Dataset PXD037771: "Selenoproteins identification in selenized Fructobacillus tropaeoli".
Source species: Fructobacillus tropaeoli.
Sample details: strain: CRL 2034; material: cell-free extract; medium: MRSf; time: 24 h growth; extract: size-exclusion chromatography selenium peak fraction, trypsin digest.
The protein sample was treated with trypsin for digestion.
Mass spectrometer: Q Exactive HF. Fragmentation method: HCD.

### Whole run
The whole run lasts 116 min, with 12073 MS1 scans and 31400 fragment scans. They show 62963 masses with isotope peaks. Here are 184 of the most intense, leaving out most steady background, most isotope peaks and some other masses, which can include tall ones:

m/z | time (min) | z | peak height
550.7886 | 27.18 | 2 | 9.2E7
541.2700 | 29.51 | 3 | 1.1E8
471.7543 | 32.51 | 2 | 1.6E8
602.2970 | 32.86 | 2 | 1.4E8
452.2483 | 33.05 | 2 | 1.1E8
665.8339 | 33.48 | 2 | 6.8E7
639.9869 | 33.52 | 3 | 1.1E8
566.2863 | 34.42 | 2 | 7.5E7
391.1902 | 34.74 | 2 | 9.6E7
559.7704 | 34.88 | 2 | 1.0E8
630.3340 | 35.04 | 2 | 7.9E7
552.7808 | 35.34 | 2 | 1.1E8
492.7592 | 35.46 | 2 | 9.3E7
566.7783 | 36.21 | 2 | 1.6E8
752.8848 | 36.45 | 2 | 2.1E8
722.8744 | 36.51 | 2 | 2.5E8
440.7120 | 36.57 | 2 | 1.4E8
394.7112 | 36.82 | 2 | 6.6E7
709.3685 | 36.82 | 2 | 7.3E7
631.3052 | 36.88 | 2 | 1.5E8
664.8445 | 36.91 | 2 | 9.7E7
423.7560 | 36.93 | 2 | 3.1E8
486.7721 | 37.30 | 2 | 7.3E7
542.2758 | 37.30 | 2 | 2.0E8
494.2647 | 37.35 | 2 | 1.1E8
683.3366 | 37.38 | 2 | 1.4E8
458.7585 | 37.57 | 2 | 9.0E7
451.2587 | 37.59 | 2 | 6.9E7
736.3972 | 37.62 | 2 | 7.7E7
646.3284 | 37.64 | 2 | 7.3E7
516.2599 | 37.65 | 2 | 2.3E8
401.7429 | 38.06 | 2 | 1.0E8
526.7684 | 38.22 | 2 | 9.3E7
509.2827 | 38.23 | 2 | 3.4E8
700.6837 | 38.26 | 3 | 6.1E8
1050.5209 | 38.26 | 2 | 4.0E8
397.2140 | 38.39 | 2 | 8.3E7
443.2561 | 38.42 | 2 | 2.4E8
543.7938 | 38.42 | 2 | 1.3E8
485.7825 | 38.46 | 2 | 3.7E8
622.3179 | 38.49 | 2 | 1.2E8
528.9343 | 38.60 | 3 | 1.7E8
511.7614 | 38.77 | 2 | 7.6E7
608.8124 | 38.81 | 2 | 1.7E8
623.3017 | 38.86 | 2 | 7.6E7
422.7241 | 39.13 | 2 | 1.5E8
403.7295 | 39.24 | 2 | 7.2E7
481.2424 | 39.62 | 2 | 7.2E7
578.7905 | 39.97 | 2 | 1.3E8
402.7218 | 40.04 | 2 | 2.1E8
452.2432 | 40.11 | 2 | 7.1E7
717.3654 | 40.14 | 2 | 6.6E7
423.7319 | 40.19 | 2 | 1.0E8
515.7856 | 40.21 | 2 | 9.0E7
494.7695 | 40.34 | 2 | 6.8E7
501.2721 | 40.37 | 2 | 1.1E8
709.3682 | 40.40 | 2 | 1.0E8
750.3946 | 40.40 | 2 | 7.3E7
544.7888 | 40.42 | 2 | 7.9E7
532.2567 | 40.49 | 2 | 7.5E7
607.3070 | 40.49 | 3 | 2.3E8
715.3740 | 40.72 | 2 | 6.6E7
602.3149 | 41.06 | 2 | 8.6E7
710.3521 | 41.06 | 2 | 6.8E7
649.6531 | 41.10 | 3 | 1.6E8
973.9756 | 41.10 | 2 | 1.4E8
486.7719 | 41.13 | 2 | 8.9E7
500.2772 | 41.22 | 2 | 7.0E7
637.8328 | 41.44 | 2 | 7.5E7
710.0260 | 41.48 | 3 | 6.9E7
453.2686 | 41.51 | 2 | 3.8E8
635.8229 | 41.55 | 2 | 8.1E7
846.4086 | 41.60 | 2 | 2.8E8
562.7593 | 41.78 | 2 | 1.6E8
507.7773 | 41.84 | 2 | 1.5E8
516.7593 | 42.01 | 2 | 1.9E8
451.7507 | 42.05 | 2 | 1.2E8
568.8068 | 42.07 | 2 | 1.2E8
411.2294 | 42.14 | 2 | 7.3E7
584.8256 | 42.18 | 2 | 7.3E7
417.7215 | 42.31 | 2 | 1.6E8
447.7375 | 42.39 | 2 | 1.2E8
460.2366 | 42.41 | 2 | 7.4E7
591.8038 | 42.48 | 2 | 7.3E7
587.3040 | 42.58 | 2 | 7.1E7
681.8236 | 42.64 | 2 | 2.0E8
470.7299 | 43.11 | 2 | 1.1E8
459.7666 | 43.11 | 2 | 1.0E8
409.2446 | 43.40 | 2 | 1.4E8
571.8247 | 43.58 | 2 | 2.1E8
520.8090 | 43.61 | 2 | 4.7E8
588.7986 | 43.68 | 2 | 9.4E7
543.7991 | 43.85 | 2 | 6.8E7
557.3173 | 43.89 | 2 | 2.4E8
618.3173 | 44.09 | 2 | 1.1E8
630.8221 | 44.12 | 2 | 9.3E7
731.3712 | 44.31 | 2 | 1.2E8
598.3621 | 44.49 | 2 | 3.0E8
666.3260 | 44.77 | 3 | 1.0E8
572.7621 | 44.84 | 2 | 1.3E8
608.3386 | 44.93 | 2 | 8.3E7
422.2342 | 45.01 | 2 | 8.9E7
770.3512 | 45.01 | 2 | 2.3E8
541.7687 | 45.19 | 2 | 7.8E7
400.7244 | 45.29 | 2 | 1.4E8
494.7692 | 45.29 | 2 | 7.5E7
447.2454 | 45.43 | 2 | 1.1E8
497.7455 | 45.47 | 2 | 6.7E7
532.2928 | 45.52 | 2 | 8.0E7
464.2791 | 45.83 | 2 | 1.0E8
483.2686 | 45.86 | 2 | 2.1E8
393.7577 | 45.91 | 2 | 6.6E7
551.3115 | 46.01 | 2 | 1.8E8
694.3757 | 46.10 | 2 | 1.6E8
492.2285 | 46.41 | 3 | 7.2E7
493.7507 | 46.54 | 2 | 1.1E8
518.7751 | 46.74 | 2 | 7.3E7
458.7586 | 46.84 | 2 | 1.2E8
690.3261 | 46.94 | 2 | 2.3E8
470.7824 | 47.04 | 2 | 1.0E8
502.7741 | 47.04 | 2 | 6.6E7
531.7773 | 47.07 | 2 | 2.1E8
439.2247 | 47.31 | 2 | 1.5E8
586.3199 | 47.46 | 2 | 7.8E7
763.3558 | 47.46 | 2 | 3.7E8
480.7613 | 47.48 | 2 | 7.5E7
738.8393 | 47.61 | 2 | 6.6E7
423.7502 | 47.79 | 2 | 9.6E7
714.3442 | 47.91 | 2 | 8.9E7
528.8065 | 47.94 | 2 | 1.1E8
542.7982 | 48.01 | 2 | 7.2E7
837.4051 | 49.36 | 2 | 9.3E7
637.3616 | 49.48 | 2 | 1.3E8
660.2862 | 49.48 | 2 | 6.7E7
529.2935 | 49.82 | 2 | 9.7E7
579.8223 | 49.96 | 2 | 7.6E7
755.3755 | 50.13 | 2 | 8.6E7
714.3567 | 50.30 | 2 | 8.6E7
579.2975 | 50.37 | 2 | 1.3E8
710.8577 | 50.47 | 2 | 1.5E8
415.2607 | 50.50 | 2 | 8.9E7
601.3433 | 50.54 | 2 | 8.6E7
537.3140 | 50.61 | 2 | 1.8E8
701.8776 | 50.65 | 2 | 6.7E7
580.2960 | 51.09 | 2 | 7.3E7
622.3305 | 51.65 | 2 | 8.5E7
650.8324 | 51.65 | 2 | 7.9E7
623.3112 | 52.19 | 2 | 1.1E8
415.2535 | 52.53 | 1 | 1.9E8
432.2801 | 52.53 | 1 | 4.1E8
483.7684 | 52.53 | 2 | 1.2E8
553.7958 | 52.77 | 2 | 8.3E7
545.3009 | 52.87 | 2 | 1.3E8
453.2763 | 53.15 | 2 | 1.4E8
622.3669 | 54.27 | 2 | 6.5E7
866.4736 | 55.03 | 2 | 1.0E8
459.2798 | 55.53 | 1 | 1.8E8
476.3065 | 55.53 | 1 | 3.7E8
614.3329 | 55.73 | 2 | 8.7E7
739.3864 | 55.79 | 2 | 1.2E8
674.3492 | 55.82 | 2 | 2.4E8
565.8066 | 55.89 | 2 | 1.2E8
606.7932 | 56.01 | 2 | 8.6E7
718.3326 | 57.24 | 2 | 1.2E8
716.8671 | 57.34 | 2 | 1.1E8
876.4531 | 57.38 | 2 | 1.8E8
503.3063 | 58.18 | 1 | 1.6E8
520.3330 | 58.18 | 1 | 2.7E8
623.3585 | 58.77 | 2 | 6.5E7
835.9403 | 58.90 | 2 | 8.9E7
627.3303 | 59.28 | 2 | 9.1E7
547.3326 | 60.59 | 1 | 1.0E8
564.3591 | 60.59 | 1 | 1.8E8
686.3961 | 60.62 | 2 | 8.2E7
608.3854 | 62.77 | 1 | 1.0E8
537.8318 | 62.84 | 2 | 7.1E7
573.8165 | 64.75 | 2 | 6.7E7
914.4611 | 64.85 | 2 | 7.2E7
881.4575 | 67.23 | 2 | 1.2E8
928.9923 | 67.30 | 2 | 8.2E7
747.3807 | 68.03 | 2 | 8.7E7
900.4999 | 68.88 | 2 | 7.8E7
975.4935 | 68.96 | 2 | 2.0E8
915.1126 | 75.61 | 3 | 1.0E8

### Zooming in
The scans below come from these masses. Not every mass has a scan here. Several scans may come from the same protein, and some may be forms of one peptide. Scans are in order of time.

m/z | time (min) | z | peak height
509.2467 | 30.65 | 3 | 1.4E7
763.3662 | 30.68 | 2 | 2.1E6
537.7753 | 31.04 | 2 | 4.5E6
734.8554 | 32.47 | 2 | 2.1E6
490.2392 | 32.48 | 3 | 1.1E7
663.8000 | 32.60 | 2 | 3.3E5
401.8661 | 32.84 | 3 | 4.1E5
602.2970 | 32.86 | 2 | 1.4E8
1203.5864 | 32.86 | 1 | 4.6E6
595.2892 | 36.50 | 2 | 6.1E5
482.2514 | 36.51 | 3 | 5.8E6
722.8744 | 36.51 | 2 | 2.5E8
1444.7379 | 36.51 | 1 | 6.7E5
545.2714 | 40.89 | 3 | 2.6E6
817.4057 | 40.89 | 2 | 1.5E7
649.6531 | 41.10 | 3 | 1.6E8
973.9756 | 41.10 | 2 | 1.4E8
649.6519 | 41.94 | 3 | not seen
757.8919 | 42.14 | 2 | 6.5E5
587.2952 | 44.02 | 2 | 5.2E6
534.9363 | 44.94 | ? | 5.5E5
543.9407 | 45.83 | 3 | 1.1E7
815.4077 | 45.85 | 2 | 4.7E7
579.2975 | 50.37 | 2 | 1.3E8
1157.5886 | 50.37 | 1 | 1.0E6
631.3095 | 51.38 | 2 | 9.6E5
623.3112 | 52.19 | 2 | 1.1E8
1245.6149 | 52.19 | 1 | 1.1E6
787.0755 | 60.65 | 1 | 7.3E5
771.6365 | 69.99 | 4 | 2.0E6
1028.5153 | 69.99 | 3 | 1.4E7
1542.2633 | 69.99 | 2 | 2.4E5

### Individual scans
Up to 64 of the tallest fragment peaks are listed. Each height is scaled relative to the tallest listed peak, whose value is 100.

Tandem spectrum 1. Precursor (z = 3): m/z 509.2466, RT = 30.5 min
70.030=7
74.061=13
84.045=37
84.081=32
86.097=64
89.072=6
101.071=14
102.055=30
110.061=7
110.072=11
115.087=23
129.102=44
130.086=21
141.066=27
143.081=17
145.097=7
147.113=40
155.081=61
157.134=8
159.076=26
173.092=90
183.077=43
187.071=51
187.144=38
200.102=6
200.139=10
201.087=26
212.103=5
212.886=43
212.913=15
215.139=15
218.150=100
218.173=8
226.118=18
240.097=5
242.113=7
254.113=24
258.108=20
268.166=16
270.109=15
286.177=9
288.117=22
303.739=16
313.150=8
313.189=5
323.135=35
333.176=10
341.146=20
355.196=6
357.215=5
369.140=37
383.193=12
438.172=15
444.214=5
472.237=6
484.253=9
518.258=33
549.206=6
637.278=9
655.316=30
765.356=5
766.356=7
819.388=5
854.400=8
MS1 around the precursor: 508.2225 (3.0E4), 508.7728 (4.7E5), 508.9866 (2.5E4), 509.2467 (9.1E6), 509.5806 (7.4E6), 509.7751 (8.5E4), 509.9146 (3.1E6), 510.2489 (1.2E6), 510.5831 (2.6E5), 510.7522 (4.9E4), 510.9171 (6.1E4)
Putative peptide: EAADATLAQHGQDAK
Est. probability: 99%
Competing matches: none
Annotated peaks:
ion	m/z
y1++	74.061
immonium E-H2O	84.045
immonium K-NH3	84.081
immonium L/I	86.097
immonium Q	101.071
a1	102.055
immonium H	110.072
internal-AA-CO	115.087
y1-H2O	129.102
y1-NH3	130.086
internal-AA	143.081
y1	147.113
internal-AD-CO	159.076
a2	173.092
b2-H2O	183.077
internal-AD	187.071
internal-TL-CO	187.144
internal-AQ	200.102
y2-H2O	200.139
b2	201.087
internal-TL	215.139
y2	218.150
b3-H2O	254.113
internal-AAD	258.108
internal-ATL-H2O	268.166
internal-DAT-H2O	270.109
internal-ATL	286.177
internal-DAT	288.117
internal-LAQ	313.189
y3	333.176
internal-ATLA	357.215
b4-H2O	369.140
internal-HGQD	438.172
y4-NH3	444.214
y9++	484.253
y5	518.258
y6	655.316
y7-H2O	765.356
y7-NH3	766.356

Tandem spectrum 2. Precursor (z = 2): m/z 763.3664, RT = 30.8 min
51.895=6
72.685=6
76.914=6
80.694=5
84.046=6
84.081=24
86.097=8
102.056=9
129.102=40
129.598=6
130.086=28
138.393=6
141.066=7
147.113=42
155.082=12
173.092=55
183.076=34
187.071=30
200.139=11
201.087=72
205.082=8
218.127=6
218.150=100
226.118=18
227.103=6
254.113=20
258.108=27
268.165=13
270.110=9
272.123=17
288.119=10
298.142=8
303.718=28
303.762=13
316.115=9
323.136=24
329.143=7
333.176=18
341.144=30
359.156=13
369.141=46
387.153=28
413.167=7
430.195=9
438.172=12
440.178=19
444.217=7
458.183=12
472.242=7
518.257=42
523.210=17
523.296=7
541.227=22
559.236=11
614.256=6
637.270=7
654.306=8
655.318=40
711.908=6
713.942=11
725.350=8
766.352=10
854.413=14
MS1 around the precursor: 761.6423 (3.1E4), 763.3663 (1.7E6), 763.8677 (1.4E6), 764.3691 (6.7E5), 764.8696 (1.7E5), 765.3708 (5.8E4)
Same neutral mass as scan 1, at another charge and at about the same time. Recurring here: that scan's b2, y1, y2, y3, y5 and y6.
Putative peptide: EAADATLAQHGQDAK
Est. probability: 99%
Competing matches: none
Annotated peaks:
ion	m/z
immonium E-H2O	84.046
immonium K-NH3	84.081
immonium L/I	86.097
a1	102.056
y1-H2O	129.102
y1-NH3	130.086
y1	147.113
a2	173.092
b2-H2O	183.076
internal-AD	187.071
y2-H2O	200.139
b2	201.087
y2	218.150
b3-H2O	254.113
internal-AAD	258.108
internal-DAT-H2O	270.110
b3	272.123
internal-DAT	288.119
internal-AADA	329.143
y3	333.176
a4	359.156
b4-H2O	369.141
b4	387.153
a5	430.195
internal-HGQD	438.172
b5-H2O	440.178
b5	458.183
y5	518.257
b6-H2O	541.227
b6	559.236
b7-H2O	654.306
y6	655.318
b8-H2O	725.350
y7-NH3	766.352
y8	854.413

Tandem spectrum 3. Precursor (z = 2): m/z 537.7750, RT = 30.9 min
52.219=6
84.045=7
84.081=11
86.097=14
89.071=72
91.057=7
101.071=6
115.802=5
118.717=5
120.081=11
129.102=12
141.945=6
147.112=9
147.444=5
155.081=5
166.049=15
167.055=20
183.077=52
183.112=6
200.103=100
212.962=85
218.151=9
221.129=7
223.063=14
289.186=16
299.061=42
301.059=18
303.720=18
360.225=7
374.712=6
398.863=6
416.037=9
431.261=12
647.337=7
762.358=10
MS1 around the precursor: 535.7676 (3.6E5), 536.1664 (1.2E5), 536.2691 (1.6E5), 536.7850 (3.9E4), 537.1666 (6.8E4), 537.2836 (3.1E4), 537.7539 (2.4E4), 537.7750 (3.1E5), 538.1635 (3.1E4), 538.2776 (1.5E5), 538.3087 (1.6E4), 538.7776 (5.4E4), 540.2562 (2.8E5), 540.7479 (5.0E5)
Putative peptide: AQIDTDAAAAK
Est. probability: 99%
Competing matches: none
Annotated peaks:
ion	m/z
immonium Q-NH3	84.045
immonium K-NH3	84.081
immonium L/I	86.097
immonium Q	101.071
y1-H2O	129.102
y1	147.112
b2-NH3	183.077
b2	200.103
y2	218.151
y3	289.186
y4	360.225
y5	431.261
y7	647.337
y8	762.358

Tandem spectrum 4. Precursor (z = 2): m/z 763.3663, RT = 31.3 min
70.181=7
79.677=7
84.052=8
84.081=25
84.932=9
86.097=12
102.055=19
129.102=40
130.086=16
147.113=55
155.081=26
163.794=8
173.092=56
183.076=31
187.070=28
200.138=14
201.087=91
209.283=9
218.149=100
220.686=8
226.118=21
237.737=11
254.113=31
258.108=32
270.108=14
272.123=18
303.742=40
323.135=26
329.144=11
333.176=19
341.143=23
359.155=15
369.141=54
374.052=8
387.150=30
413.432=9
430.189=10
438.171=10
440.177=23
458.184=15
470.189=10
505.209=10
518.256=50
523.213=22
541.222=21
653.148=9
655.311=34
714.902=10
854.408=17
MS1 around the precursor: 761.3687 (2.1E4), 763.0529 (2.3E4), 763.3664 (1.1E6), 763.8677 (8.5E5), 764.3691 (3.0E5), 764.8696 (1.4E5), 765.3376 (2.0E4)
The same neutral mass as scan 1, at another charge. Shared peaks include that scan's b2, y1, y2, y3, y5 and y6.
Putative peptide: EAADATLAQHGQDAK
Est. probability: 99%
Competing matches: none
Annotated peaks:
ion	m/z
immonium K-NH3	84.081
immonium L/I	86.097
a1	102.055
y1-H2O	129.102
y1-NH3	130.086
y1	147.113
a2	173.092
b2-H2O	183.076
internal-AD	187.070
y2-H2O	200.138
b2	201.087
y2	218.149
b3-H2O	254.113
internal-AAD	258.108
b3	272.123
internal-AADA	329.144
y3	333.176
a4	359.155
b4-H2O	369.141
b4	387.150
a5	430.189
internal-HGQD	438.171
b5-H2O	440.177
b5	458.184
y5	518.256
b6-H2O	541.222
y6	655.311
y8	854.408

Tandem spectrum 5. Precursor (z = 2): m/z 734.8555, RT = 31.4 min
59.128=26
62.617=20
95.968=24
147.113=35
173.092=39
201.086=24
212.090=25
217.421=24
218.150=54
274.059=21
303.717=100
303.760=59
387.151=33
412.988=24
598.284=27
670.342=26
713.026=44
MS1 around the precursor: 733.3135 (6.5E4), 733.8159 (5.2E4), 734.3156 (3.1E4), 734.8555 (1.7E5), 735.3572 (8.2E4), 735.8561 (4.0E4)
Putative peptide: EAADATLAQHGADAK
Est. probability: 90%
Competing matches: none
Annotated peaks:
ion	m/z
y1	147.113
a2	173.092
b2	201.086
y2	218.150
b4	387.151
y14++	670.342

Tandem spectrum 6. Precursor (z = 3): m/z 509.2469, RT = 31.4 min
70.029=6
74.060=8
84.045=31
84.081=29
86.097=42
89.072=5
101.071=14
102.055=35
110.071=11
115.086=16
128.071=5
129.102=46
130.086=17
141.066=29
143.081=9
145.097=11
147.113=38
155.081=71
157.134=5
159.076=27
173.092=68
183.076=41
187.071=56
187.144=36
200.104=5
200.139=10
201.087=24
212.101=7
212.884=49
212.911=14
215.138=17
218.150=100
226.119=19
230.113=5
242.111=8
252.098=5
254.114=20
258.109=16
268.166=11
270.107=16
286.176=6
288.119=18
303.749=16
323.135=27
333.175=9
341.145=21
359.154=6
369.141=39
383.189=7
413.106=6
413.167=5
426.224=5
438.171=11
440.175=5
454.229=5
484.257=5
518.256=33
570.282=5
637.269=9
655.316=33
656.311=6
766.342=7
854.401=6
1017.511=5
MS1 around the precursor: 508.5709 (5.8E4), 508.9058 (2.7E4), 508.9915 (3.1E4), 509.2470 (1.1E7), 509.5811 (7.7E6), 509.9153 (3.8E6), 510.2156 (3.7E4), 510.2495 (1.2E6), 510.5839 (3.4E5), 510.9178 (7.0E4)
The same neutral mass as scan 2, at another charge. Recurring here: scan 2's b2, y1, y2, y3, y5 and y6.
Putative peptide: EAADATLAQHGQDAK
Est. probability: 99%
Competing matches: none
Annotated peaks:
ion	m/z
y1++	74.060
immonium E-H2O	84.045
immonium K-NH3	84.081
immonium L/I	86.097
immonium Q	101.071
a1	102.055
immonium H	110.071
internal-AA-CO	115.086
y1-H2O	129.102
y1-NH3	130.086
internal-AA	143.081
y1	147.113
internal-AD-CO	159.076
a2	173.092
b2-H2O	183.076
internal-AD	187.071
internal-TL-CO	187.144
internal-AQ	200.104
y2-H2O	200.139
b2	201.087
internal-TL	215.138
y2	218.150
b3-H2O	254.114
internal-AAD	258.109
internal-ATL-H2O	268.166
internal-DAT-H2O	270.107
internal-ATL	286.176
internal-DAT	288.119
y3	333.175
internal-ADAT	359.154
b4-H2O	369.141
y7-H2O++	383.189
internal-HGQD	438.171
b5-H2O	440.175
y5	518.256
y6	655.316
y7-NH3	766.342

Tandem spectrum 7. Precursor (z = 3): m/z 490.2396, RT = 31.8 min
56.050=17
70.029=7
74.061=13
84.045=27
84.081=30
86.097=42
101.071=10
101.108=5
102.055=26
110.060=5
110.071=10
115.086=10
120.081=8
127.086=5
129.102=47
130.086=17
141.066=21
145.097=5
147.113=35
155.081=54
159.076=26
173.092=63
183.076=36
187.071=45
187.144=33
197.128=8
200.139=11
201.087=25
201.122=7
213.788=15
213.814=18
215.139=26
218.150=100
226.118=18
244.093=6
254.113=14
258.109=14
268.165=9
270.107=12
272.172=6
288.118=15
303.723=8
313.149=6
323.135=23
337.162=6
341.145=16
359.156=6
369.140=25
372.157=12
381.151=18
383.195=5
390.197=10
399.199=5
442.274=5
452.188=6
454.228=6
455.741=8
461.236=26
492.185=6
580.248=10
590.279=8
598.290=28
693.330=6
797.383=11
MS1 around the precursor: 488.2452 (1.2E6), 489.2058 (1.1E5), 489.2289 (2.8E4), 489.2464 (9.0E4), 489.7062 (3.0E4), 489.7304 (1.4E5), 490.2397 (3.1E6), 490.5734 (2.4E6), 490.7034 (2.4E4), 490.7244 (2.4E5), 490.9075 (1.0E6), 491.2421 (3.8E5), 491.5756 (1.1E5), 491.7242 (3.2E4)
Same neutral mass as scan 5, in a different charge state and at about the same time. Shared peaks include that scan's b2, y1 and y2.
Putative peptide: EAADATLAQHGADAK
Est. probability: 99%
Competing matches: none
Annotated peaks:
ion	m/z
y1++	74.061
immonium E-H2O	84.045
immonium K-NH3	84.081
immonium L/I	86.097
immonium Q	101.071
immonium K	101.108
a1	102.055
immonium H	110.071
y1-H2O	129.102
y1-NH3	130.086
y1	147.113
internal-AD-CO	159.076
a2	173.092
b2-H2O	183.076
internal-AD	187.071
internal-TL-CO	187.144
internal-TL-H2O	197.128
y2-H2O	200.139
b2	201.087
y2-NH3	201.122
internal-TL	215.139
y2	218.150
internal-GAD	244.093
b3-H2O	254.113
internal-AAD	258.109
internal-DAT-H2O	270.107
internal-DAT	288.118
internal-AQH	337.162
internal-ADAT	359.156
b4-H2O	369.140
internal-HGAD	381.151
y8-H2O++	390.197
y8++	399.199
y9++	455.741
y5	461.236
y6	598.290
y8	797.383

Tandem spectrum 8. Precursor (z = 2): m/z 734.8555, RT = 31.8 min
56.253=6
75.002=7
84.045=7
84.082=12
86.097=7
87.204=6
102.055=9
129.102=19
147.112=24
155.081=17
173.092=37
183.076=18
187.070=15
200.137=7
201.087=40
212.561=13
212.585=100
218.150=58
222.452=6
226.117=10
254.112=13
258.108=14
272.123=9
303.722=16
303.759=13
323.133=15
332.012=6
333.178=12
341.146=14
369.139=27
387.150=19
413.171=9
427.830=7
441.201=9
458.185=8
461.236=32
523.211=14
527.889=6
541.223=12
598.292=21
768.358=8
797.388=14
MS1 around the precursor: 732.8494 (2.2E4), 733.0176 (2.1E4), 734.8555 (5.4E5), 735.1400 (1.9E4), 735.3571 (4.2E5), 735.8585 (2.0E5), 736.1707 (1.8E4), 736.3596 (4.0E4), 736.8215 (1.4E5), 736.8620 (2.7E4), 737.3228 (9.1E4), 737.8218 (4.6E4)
The same precursor as scan 5 and at about the same time. Shared peaks include scan 5's b2, b4, y1 and y2.
Putative peptide: EAADATLAQHGADAK
Est. probability: 99%
Competing matches: none
Annotated peaks:
ion	m/z
immonium E-H2O	84.045
immonium K-NH3	84.082
immonium L/I	86.097
a1	102.055
y1-H2O	129.102
y1	147.112
a2	173.092
b2-H2O	183.076
internal-AD	187.070
y2-H2O	200.137
b2	201.087
y2	218.150
b3-H2O	254.112
internal-AAD	258.108
b3	272.123
y3	333.178
b4-H2O	369.139
b4	387.150
b5	458.185
y5	461.236
b6-H2O	541.223
y6	598.292
y8	797.388

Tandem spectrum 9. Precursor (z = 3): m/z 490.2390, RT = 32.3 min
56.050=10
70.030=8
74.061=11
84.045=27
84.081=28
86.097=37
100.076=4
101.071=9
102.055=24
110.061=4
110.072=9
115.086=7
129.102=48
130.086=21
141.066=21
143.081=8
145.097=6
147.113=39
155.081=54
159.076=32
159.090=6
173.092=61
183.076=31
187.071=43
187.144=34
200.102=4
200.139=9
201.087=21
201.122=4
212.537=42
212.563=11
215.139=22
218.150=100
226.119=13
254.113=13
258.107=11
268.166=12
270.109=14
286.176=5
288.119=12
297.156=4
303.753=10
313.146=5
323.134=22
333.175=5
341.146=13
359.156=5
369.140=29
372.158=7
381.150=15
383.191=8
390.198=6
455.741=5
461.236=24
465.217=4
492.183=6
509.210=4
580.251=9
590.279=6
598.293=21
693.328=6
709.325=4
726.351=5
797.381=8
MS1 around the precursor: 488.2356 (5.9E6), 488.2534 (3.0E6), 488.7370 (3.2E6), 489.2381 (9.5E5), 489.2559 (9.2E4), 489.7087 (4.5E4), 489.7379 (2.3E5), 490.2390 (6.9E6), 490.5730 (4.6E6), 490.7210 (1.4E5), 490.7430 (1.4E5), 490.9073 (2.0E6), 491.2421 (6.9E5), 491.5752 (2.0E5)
Same neutral mass as scan 5, at another charge. Recurring here: that scan's b2, y1 and y2.
Putative peptide: EAADATLAQHGADAK
Est. probability: 99%
Competing matches: none
Annotated peaks:
ion	m/z
y1++	74.061
immonium E-H2O	84.045
immonium K-NH3	84.081
immonium L/I	86.097
immonium Q	101.071
a1	102.055
immonium H	110.072
internal-AA-CO	115.086
y1-H2O	129.102
y1-NH3	130.086
internal-AA	143.081
y1	147.113
internal-AD-CO	159.076
a2	173.092
b2-H2O	183.076
internal-AD	187.071
internal-TL-CO	187.144
internal-AQ	200.102
y2-H2O	200.139
b2	201.087
y2-NH3	201.122
internal-TL	215.139
y2	218.150
b3-H2O	254.113
internal-AAD	258.107
internal-ATL-H2O	268.166
internal-DAT-H2O	270.109
internal-ATL	286.176
internal-DAT	288.119
y3	333.175
internal-ADAT	359.156
b4-H2O	369.140
internal-HGAD	381.150
y8-H2O++	390.198
y9++	455.741
y5	461.236
y6	598.293
y7-NH3	709.325
y7	726.351
y8	797.381

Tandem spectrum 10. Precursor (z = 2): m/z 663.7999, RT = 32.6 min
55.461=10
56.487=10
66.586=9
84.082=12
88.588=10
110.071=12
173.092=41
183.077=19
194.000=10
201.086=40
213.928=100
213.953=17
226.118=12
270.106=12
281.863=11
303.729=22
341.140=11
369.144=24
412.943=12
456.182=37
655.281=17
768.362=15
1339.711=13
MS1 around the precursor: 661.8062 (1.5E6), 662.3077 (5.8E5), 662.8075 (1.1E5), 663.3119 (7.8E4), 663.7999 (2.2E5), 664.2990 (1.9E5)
Compared with scan 4, the neutral mass is about 199.13 Da lighter. The peaks in common include scan 4's b2. Shifted by that mass: scan 4's y6 to 456.182 (y4 here), y8 to 655.281 (y6 here).
Putative peptide: EAADATLAQHGQD
Est. probability: 90%
Competing matches: none
Annotated peaks:
ion	m/z
immonium H	110.071
a2	173.092
b2-H2O	183.077
b2	201.086
b4-H2O	369.144
y4	456.182
y6	655.281
y7	768.362

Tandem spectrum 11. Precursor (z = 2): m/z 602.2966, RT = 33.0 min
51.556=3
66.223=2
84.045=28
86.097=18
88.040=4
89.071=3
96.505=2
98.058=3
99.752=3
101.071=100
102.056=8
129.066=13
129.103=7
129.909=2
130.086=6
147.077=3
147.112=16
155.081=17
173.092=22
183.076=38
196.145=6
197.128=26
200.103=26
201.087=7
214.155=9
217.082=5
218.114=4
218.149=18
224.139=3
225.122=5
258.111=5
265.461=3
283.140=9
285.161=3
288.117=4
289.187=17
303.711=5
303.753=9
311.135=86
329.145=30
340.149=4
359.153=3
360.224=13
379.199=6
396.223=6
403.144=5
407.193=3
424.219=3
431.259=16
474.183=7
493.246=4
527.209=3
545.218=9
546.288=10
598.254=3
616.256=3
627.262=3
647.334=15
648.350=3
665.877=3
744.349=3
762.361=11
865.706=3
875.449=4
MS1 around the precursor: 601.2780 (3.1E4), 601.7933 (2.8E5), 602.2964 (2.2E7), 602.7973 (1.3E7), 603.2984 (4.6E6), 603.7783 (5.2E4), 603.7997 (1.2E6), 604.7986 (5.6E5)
Relative to scan 3, this peptide measures about 129.04 Da heavier. Recurring here: scan 3's y1, y2, y3, y4, y5, y7 and y8. Moved by the same mass: that scan's b2 to 329.145 (b3 here).
Putative peptide: EAQIDTDAAAAK
Est. probability: 99%
Competing matches: none
Annotated peaks:
ion	m/z
immonium E-H2O	84.045
immonium L/I	86.097
immonium D	88.040
immonium Q	101.071
a1	102.056
y1-H2O	129.103
y1-NH3	130.086
y1	147.112
a2	173.092
b2-H2O	183.076
internal-AQ	200.103
b2	201.087
internal-DT	217.082
y2	218.149
internal-DAA	258.111
internal-TDA	288.117
y3	289.187
b3-H2O	311.135
b3	329.145
internal-TDAA	359.153
y4	360.224
internal-DTDA	403.144
b4-H2O	424.219
y5	431.259
y10-H2O++	493.246
y6	546.288
y7	647.334
y8-H2O	744.349
y8	762.361
y9	875.449

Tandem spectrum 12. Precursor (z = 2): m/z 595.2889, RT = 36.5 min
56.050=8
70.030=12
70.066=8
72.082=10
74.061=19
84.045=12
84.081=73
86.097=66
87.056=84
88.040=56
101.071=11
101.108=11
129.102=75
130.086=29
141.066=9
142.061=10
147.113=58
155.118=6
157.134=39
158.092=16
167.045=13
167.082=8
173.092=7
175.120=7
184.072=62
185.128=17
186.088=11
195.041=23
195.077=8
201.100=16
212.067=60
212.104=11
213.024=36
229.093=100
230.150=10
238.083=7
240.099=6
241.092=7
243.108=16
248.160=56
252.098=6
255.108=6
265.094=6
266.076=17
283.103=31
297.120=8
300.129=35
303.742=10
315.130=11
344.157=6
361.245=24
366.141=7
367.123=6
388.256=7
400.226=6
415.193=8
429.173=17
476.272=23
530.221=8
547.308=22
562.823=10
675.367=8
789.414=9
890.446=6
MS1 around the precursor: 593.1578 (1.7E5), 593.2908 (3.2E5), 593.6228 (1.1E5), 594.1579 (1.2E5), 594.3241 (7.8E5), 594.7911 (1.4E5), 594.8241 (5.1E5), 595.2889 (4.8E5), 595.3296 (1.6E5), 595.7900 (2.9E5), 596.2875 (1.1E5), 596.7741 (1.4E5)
Putative peptide: NNATNQADITK
Est. probability: 90%
Competing matches: none
Annotated peaks:
ion	m/z
immonium T	74.061
immonium Q-NH3	84.045
immonium K-NH3	84.081
immonium L/I	86.097
a1	87.056
immonium D	88.040
immonium Q	101.071
immonium K	101.108
y1-H2O	129.102
y1-NH3	130.086
y1	147.113
internal-NA-CO	158.092
internal-AT	173.092
internal-NA	186.088
a2	201.100
b2-NH3	212.067
b2	229.093
y2-H2O	230.150
internal-NQ	243.108
y2	248.160
b3-NH3	283.103
b3	300.129
internal-QAD	315.130
internal-TNQ	344.157
y3	361.245
internal-ATNQ	415.193
internal-NQAD	429.173
y4	476.272
y5	547.308
y6	675.367
y7	789.414

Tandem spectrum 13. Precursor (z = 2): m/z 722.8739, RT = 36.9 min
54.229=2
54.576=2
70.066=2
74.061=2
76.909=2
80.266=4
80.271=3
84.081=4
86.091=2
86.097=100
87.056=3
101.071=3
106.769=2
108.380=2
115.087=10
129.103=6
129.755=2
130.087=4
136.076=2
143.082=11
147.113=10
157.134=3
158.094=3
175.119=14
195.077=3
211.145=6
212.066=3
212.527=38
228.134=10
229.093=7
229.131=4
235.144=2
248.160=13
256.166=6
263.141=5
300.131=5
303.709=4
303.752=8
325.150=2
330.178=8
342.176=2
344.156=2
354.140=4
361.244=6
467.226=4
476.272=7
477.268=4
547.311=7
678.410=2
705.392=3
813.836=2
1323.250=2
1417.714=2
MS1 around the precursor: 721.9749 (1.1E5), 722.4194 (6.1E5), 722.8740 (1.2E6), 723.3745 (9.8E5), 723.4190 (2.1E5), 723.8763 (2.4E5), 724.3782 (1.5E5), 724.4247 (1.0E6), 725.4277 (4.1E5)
Compared with scan 12, this peptide measures about 255.17 Da heavier. The two peak together, so the shorter may have broken off the longer in the ion source. Recurring here: scan 12's y1, y2, y3, y4 and y5.
Putative peptide: AAINNATNQADITK
Est. probability: 99%
Competing matches: none
Annotated peaks:
ion	m/z
immonium T	74.061
immonium K-NH3	84.081
immonium L/I	86.097
immonium N	87.056
immonium Q	101.071
a2	115.087
y1-H2O	129.103
y1-NH3	130.087
b2	143.082
y1	147.113
internal-IN	228.134
internal-NN	229.093
y2	248.160
b3	256.166
internal-NNA	300.131
internal-INN	342.176
internal-TNQ	344.156
y3	361.244
b5-NH3	467.226
y4	476.272
y5	547.311

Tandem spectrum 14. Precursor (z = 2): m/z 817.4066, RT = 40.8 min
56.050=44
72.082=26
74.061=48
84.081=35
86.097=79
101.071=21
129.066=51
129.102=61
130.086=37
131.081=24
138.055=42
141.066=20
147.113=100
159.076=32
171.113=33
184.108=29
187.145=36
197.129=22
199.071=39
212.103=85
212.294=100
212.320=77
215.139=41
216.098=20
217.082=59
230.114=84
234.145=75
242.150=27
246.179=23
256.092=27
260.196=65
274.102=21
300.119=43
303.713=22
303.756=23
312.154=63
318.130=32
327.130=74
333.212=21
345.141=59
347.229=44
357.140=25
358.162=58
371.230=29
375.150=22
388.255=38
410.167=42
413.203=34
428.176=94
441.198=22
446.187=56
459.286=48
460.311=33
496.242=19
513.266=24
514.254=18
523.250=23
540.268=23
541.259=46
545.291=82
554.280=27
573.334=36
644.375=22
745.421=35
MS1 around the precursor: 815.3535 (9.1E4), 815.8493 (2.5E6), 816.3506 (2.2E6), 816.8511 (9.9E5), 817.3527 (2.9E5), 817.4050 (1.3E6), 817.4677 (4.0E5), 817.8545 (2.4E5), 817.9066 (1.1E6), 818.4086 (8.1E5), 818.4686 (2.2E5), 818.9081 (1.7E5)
Putative peptide: AGTDTLNTDTANAQLK
Est. probability: 99%
Competing matches: none
Annotated peaks:
ion	m/z
immonium T	74.061
immonium K-NH3	84.081
immonium L/I	86.097
a2	101.071
b2	129.066
y1-H2O	129.102
y1-NH3	130.086
y1	147.113
b3-H2O	212.103
b3	230.114
internal-GTD-H2O	256.092
y2	260.196
internal-GTD	274.102
internal-TDT-H2O	300.119
internal-TDT	318.130
b4-H2O	327.130
b4	345.141
y3-NH3	371.230
internal-GTDT	375.150
y3	388.255
b5-H2O	428.176
b5	446.187
b6-H2O	541.259
y5	573.334
y6	644.375
y7	745.421

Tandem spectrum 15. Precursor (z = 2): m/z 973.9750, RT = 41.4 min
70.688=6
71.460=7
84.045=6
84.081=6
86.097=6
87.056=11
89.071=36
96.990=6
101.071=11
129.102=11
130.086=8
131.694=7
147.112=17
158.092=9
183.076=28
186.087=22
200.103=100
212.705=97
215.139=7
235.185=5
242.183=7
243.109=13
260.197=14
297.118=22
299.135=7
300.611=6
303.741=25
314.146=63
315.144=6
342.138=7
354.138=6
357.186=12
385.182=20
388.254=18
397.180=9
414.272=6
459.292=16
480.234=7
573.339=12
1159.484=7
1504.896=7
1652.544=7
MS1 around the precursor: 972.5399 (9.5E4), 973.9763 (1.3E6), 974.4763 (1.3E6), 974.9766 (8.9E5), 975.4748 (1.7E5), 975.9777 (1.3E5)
Compared with scan 14, this peptide measures about 313.14 Da heavier. Shared peaks include scan 14's y1, y2, y3 and y5.
Putative peptide: AQNAGTDTLNTDTANAQLK
Est. probability: 90%
Competing matches: none
Annotated peaks:
ion	m/z
immonium Q-NH3	84.045
immonium K-NH3	84.081
immonium L/I	86.097
immonium N	87.056
immonium Q	101.071
y1-H2O	129.102
y1-NH3	130.086
y1	147.112
internal-NA-CO	158.092
b2-NH3	183.076
internal-NA	186.087
b2	200.103
internal-TL	215.139
internal-QN	243.109
y2	260.197
b3-NH3	297.118
b3	314.146
a4	357.186
b4	385.182
y3	388.254
y4	459.292
y5	573.339

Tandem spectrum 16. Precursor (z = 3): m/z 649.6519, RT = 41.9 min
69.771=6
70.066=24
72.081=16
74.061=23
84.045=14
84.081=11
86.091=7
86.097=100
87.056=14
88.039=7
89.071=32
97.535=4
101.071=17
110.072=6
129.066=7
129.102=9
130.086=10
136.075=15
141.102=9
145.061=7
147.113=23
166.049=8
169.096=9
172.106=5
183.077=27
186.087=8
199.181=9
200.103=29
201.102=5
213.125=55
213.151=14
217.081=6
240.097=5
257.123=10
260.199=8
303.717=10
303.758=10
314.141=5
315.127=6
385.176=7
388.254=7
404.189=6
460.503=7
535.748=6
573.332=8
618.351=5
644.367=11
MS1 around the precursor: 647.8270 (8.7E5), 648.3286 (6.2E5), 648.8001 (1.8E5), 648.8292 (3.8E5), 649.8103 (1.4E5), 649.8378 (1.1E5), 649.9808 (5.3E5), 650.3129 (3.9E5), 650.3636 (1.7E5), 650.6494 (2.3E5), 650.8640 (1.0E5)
Same neutral mass as scan 15, in a different charge state. Recurring here: scan 15's b2, b3, b4, y1, y2, y3 and y5.
Putative peptide: AQNAGTDTLNTDTANAQLK
Est. probability: 90%
Competing matches: none
Annotated peaks:
ion	m/z
y1++	74.061
immonium Q-NH3	84.045
immonium K-NH3	84.081
immonium L/I	86.097
immonium N	87.056
immonium D	88.039
immonium Q	101.071
internal-AG	129.066
y1-H2O	129.102
y1-NH3	130.086
y1	147.113
a2	172.106
b2-NH3	183.077
internal-NA	186.087
b2	200.103
internal-TD	217.081
internal-ANA	257.123
y2	260.199
b3	314.141
b4	385.176
y3	388.254
y5	573.332
y6	644.367

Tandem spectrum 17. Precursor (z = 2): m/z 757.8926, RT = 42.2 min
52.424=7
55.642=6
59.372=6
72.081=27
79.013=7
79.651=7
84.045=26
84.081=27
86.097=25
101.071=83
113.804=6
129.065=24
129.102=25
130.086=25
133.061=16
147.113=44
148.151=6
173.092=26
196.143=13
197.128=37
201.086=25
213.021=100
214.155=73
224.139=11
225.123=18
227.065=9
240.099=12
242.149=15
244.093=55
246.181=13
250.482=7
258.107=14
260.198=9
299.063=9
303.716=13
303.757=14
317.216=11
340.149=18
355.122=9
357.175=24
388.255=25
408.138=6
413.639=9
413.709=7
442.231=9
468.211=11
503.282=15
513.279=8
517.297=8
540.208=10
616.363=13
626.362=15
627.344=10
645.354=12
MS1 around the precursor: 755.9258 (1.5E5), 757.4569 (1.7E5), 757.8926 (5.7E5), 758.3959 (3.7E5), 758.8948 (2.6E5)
Putative peptide: QIDQANTQIDAAVK
Est. probability: 99%
Competing matches: none
Annotated peaks:
ion	m/z
immonium V	72.081
immonium Q-NH3	84.045
immonium K-NH3	84.081
immonium L/I	86.097
a1	101.071
y1-H2O	129.102
y1-NH3	130.086
y1	147.113
a2	214.155
b2-H2O	224.139
b2-NH3	225.123
b2	242.149
internal-DQ	244.093
y2	246.181
internal-DAA	258.107
y3	317.216
b3-NH3	340.149
b3	357.175
y4	388.255
b4-NH3	468.211
y5	503.282
y6	616.363

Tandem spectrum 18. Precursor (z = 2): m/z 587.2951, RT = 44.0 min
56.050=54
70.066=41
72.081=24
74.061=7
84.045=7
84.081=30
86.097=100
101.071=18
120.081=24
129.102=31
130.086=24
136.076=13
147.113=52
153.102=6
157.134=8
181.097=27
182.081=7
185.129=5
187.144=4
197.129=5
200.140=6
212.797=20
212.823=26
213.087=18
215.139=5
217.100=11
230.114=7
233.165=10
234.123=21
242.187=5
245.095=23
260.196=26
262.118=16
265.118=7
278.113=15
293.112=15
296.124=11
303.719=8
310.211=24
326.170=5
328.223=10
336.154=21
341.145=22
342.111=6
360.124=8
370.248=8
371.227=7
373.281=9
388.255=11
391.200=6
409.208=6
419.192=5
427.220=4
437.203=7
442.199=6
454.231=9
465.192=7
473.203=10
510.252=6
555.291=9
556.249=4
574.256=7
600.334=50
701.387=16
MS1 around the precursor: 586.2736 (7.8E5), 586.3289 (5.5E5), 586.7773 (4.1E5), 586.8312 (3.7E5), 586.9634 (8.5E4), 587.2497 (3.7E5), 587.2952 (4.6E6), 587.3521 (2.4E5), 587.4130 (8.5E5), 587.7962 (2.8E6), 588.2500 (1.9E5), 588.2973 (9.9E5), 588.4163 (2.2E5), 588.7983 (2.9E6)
Putative peptide: M(ox)PDLTPDQIK
Est. probability: 99%
Competing matches: none
Annotated peaks:
ion	m/z
immonium P	70.066
immonium T	74.061
immonium Q-NH3	84.045
immonium K-NH3	84.081
immonium L/I	86.097
immonium Q	101.071
y1-H2O	129.102
y1-NH3	130.086
y1	147.113
b2-CH4SO	181.097
a2	217.100
y2-H2O	242.187
b2	245.095
y2	260.196
b3-CH4SO	296.124
internal-PDL	326.170
internal-PDQ	341.145
b3-H2O	342.111
b3	360.124
y3-NH3	371.227
y3	388.255
b4-CH4SO	409.208
internal-PDLT	427.220
internal-PDQI	454.231
b4	473.203
b5-CH4SO	510.252
p-CH4SO++	555.291
b5-H2O	556.249
b5	574.256
y5	600.334
y6	701.387

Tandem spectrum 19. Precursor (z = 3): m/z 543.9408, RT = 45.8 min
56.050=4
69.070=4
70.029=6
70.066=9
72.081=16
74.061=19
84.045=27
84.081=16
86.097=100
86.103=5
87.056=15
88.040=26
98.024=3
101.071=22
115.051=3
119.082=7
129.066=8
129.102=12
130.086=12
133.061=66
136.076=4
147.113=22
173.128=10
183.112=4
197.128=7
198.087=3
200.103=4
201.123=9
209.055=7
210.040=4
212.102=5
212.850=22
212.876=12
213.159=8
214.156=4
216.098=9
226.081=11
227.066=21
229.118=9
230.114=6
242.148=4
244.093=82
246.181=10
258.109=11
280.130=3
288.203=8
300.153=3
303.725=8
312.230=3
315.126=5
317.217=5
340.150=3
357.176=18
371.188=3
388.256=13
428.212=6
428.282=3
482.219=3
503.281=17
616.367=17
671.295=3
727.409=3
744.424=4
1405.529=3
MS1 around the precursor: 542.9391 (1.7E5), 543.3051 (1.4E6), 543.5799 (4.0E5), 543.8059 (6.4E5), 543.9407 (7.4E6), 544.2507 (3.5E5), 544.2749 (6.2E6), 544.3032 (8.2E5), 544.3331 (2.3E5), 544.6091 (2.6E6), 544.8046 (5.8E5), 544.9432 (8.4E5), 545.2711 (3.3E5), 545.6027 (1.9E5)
Relative to scan 17, this peptide measures about 115.03 Da heavier. The peaks in common include scan 17's y1, y2, y3, y4, y5 and y6. Shifted by that mass: scan 17's b2 to 357.176 (b3 here).
Putative peptide: DQIDQANTQIDAAVK
Est. probability: 99%
Competing matches: none
Annotated peaks:
ion	m/z
immonium V	72.081
y1++	74.061
immonium Q-NH3	84.045
immonium K-NH3	84.081
immonium L/I	86.097
immonium N	87.056
a1	88.040
immonium Q	101.071
y1-H2O	129.102
y1-NH3	130.086
y1	147.113
internal-QA	200.103
internal-ID-CO	201.123
internal-TQ-H2O	212.102
internal-QI-CO	214.156
a2	216.098
b2-H2O	226.081
b2-NH3	227.066
internal-ID	229.118
internal-TQ	230.114
internal-QI	242.148
b2	244.093
y2	246.181
internal-DAA	258.109
internal-IDA	300.153
internal-DQA	315.126
y3	317.217
b3-NH3	340.150
b3	357.176
y4	388.256
internal-IDQA	428.212
y5	503.281
y6	616.367
b6	671.295
y7	744.424

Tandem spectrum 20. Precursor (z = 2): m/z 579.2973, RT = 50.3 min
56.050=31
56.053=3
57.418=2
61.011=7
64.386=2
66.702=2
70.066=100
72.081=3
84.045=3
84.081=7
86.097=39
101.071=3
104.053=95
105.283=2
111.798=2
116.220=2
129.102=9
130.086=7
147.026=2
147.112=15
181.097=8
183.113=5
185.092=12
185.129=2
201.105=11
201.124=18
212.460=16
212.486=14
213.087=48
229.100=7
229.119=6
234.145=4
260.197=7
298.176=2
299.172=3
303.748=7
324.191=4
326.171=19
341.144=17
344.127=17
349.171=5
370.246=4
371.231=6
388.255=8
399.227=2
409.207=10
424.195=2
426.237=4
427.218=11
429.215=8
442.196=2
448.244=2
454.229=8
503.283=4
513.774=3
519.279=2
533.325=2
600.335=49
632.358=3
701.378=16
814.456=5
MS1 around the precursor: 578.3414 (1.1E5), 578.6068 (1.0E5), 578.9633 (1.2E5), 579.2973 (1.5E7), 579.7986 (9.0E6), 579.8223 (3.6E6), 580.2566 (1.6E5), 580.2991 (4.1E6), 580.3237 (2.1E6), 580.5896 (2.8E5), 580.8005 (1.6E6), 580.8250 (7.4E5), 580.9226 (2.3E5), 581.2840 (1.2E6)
Relative to scan 18, this peptide measures about 16.00 Da lighter. Recurring here: scan 18's y1, y2, y3, y5 and y6. Moved by the same mass: that scan's b2 to 229.100, b3 to 344.127.
Putative peptide: MPDLTPDQIK
Est. probability: 99%
Competing matches: none
Annotated peaks:
ion	m/z
immonium P	70.066
immonium Q-NH3	84.045
immonium K-NH3	84.081
immonium L/I	86.097
immonium Q	101.071
immonium M	104.053
y1-H2O	129.102
y1-NH3	130.086
y1	147.112
internal-PD-CO	185.092
a2	201.105
internal-DL-CO	201.124
internal-PD	213.087
b2	229.100
internal-DL	229.119
y2	260.197
internal-PDL	326.171
internal-PDQ	341.144
b3	344.127
y3-H2O	370.246
y3-NH3	371.231
y3	388.255
y7-NH3++	399.227
internal-PDLT	427.218
internal-TPDQ	442.196
internal-PDQI	454.229
y4	503.283
y9++	513.774
y5	600.335
y6	701.378
y7	814.456

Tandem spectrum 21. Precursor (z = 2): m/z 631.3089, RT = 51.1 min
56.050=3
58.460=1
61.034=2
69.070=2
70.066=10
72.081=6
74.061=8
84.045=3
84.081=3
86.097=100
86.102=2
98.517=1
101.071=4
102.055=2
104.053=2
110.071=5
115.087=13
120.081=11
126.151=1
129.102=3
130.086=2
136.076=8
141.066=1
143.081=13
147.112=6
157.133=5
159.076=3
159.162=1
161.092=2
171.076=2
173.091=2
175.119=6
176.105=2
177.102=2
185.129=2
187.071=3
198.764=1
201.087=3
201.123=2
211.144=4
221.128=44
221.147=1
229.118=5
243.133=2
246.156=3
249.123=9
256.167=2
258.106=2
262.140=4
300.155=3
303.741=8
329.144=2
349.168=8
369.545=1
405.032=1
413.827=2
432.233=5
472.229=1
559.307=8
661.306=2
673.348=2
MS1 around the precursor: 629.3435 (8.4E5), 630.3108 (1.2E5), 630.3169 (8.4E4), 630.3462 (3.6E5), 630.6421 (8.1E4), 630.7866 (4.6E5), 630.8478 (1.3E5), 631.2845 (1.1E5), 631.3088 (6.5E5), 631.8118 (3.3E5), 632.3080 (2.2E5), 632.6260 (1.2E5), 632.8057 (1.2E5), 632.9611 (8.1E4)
Putative peptide: AAIDAM(ox)NPLSDK
Est. probability: 99%
Competing matches: none
Annotated peaks:
ion	m/z
immonium P	70.066
immonium K-NH3	84.081
immonium L/I	86.097
immonium M	104.053
a2	115.087
y1-H2O	129.102
y1-NH3	130.086
b2	143.081
y1	147.112
internal-AI-CO	157.133
internal-DA-CO	159.076
internal-AI	185.129
internal-DA	187.071
internal-LS	201.123
internal-PL	211.144
internal-ID	229.118
b3	256.167
y2	262.140
internal-AID	300.155
y3	349.168
y5	559.307
y6	673.348

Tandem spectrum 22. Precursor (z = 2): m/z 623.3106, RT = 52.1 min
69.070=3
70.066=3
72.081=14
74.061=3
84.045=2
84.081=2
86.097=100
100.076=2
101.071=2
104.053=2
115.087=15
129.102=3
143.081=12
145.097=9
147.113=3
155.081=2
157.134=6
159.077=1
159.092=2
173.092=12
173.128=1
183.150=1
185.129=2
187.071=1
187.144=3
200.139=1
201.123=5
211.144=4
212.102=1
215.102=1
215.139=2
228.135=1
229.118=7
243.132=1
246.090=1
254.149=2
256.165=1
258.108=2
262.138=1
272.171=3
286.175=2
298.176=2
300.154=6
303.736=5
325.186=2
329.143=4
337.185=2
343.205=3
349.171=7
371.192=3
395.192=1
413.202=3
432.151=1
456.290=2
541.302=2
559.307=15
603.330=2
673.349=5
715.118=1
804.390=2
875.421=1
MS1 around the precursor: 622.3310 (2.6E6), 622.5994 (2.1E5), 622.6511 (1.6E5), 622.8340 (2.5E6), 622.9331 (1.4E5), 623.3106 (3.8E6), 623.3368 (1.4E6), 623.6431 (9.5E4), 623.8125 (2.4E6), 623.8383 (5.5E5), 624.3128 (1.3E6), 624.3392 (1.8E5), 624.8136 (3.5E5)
Relative to scan 21, this peptide measures about 16.00 Da lighter. Shared peaks include that scan's b2, b3, y1, y2, y3, y5 and y6.
Putative peptide: AAIDAMNPLSDK
Est. probability: 99%
Competing matches: none
Annotated peaks:
ion	m/z
immonium P	70.066
immonium K-NH3	84.081
immonium L/I	86.097
immonium M	104.053
a2	115.087
y1-H2O	129.102
b2	143.081
y1	147.113
internal-AI-CO	157.134
internal-DA-CO	159.077
internal-LS-CO	173.128
internal-PL-CO	183.150
internal-AI	185.129
internal-DA	187.071
internal-LS	201.123
internal-PL	211.144
internal-NP	212.102
internal-ID	229.118
internal-MN	246.090
b3	256.165
y2	262.138
internal-PLS	298.176
internal-AID	300.154
internal-NPL	325.186
y3	349.171
b4	371.192
internal-PLSD	413.202
internal-DAMN	432.151
y5-H2O	541.302
y5	559.307
y6	673.349
y7	804.390
y8	875.421

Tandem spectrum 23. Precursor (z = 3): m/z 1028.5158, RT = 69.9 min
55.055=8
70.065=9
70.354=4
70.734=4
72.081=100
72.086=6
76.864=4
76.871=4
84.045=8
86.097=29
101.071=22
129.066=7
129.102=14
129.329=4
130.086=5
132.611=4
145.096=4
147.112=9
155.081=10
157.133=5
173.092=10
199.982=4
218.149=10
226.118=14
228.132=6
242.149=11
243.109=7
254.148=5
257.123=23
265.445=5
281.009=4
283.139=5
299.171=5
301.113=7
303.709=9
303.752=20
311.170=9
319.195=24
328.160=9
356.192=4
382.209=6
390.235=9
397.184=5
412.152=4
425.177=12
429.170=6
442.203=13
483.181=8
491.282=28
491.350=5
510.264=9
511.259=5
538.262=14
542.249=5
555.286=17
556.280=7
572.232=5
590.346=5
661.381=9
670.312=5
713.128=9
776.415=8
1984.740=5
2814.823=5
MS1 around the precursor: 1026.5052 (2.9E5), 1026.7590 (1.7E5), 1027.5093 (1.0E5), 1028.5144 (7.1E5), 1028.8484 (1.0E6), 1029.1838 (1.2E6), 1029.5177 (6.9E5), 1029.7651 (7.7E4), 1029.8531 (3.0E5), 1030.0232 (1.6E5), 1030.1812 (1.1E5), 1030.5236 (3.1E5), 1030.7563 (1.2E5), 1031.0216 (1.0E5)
Putative peptide: AGQANIDGAADAAGVATALQNGEAAVDAVTATAK
Est. probability: 90%
Competing matches: none
Annotated peaks:
ion	m/z
immonium V	72.081
immonium E-H2O	84.045
immonium L/I	86.097
a2	101.071
b2	129.066
y1-H2O	129.102
y1-NH3	130.086
internal-AT-CO	145.096
y1	147.112
internal-AT-H2O	155.081
internal-AT	173.092
y2	218.149
internal-NI	228.132
internal-LQ	242.149
internal-QN	243.109
b3	257.123
internal-ANI	299.171
internal-NGE	301.113
y3	319.195
b4	328.160
internal-LQN	356.192
y4	390.235
b5-NH3	425.177
internal-QNGE	429.170
b5	442.203
y5	491.282
b6-NH3	538.262
b6	555.286
y6	590.346
y7	661.381
b7	670.312
y8	776.415

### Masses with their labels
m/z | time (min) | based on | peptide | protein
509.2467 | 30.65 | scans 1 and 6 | EAADATLAQHGQDAK | Exopolysaccharide export protein/domain GumC/Wzc1 (GumC) (A0ABN9YNG7)
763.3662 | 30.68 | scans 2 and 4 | EAADATLAQHGQDAK | Exopolysaccharide export protein/domain GumC/Wzc1 (GumC) (A0ABN9YNG7)
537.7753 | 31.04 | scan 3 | AQIDTDAAAAK | Exopolysaccharide export protein/domain GumC/Wzc1 (GumC) (A0ABN9YNG7)
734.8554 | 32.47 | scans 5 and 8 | EAADATLAQHGADAK | Exopolysaccharide export protein/domain GumC/Wzc1 (GumC) (A0ABN9YNG7)
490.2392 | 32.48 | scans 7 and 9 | EAADATLAQHGADAK | Exopolysaccharide export protein/domain GumC/Wzc1 (GumC) (A0ABN9YNG7)
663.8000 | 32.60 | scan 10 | EAADATLAQHGQD | Exopolysaccharide export protein/domain GumC/Wzc1 (GumC) (A0ABN9YNG7)
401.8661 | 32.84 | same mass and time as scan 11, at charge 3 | EAQIDTDAAAAK | Exopolysaccharide export protein/domain GumC/Wzc1 (GumC) (A0ABN9YNG7)
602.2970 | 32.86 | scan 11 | EAQIDTDAAAAK | Exopolysaccharide export protein/domain GumC/Wzc1 (GumC) (A0ABN9YNG7)
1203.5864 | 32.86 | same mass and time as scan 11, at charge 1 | EAQIDTDAAAAK | Exopolysaccharide export protein/domain GumC/Wzc1 (GumC) (A0ABN9YNG7)
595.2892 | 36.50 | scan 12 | NNATNQADITK | Exopolysaccharide export protein/domain GumC/Wzc1 (GumC) (A0ABN9YNG7)
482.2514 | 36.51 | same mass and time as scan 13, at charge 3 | AAINNATNQADITK | Exopolysaccharide export protein/domain GumC/Wzc1 (GumC) (A0ABN9YNG7)
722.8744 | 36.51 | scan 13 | AAINNATNQADITK | Exopolysaccharide export protein/domain GumC/Wzc1 (GumC) (A0ABN9YNG7)
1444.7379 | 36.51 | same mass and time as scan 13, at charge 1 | AAINNATNQADITK | Exopolysaccharide export protein/domain GumC/Wzc1 (GumC) (A0ABN9YNG7)
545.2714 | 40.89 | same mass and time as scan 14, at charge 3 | AGTDTLNTDTANAQLK | Exopolysaccharide export protein/domain GumC/Wzc1 (GumC) (A0ABN9YNG7)
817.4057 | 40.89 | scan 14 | AGTDTLNTDTANAQLK | Exopolysaccharide export protein/domain GumC/Wzc1 (GumC) (A0ABN9YNG7)
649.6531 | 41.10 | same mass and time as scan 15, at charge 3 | AQNAGTDTLNTDTANAQLK | Exopolysaccharide export protein/domain GumC/Wzc1 (GumC) (A0ABN9YNG7)
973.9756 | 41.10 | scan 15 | AQNAGTDTLNTDTANAQLK | Exopolysaccharide export protein/domain GumC/Wzc1 (GumC) (A0ABN9YNG7)
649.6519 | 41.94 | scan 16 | AQNAGTDTLNTDTANAQLK | Exopolysaccharide export protein/domain GumC/Wzc1 (GumC) (A0ABN9YNG7)
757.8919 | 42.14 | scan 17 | QIDQANTQIDAAVK | Exopolysaccharide export protein/domain GumC/Wzc1 (GumC) (A0ABN9YNG7)
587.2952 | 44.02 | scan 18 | M(ox)PDLTPDQIK | Exopolysaccharide export protein/domain GumC/Wzc1 (GumC) (A0ABN9YNG7)
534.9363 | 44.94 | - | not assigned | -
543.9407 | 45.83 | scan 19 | DQIDQANTQIDAAVK | Exopolysaccharide export protein/domain GumC/Wzc1 (GumC) (A0ABN9YNG7)
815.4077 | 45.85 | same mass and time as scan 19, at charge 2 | DQIDQANTQIDAAVK | Exopolysaccharide export protein/domain GumC/Wzc1 (GumC) (A0ABN9YNG7)
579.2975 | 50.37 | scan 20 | MPDLTPDQIK | Exopolysaccharide export protein/domain GumC/Wzc1 (GumC) (A0ABN9YNG7)
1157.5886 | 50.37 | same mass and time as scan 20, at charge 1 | MPDLTPDQIK | Exopolysaccharide export protein/domain GumC/Wzc1 (GumC) (A0ABN9YNG7)
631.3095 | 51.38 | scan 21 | AAIDAM(ox)NPLSDK | Exopolysaccharide export protein/domain GumC/Wzc1 (GumC) (A0ABN9YNG7)
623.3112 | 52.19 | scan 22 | AAIDAMNPLSDK | Exopolysaccharide export protein/domain GumC/Wzc1 (GumC) (A0ABN9YNG7)
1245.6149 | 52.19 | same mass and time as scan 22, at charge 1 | AAIDAMNPLSDK | Exopolysaccharide export protein/domain GumC/Wzc1 (GumC) (A0ABN9YNG7)
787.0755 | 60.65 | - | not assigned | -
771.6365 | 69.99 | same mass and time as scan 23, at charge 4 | AGQANIDGAADAAGVATALQNGEAAVDAVTATAK | Exopolysaccharide export protein/domain GumC/Wzc1 (GumC) (A0ABN9YNG7)
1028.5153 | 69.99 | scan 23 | AGQANIDGAADAAGVATALQNGEAAVDAVTATAK | Exopolysaccharide export protein/domain GumC/Wzc1 (GumC) (A0ABN9YNG7)
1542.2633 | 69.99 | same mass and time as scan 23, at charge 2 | AGQANIDGAADAAGVATALQNGEAAVDAVTATAK | Exopolysaccharide export protein/domain GumC/Wzc1 (GumC) (A0ABN9YNG7)

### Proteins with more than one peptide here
- Scans 1, 2, 3, 4, 5, 6, 7, 8, 9, 10, 11, 12, 13, 14, 15, 16, 17, 18, 19, 20, 21, 22 and 23: 14 peptides of Exopolysaccharide export protein/domain GumC/Wzc1 (GumC) (R53137_KAKDMLNK_00104, A0ABN9YNG7). These scans cover residues 2747-2779, 2783-2797, 2809-2857, 2884-2895, 2899-2910, 2947-2961 and 2967-2976 of its 5165 residues.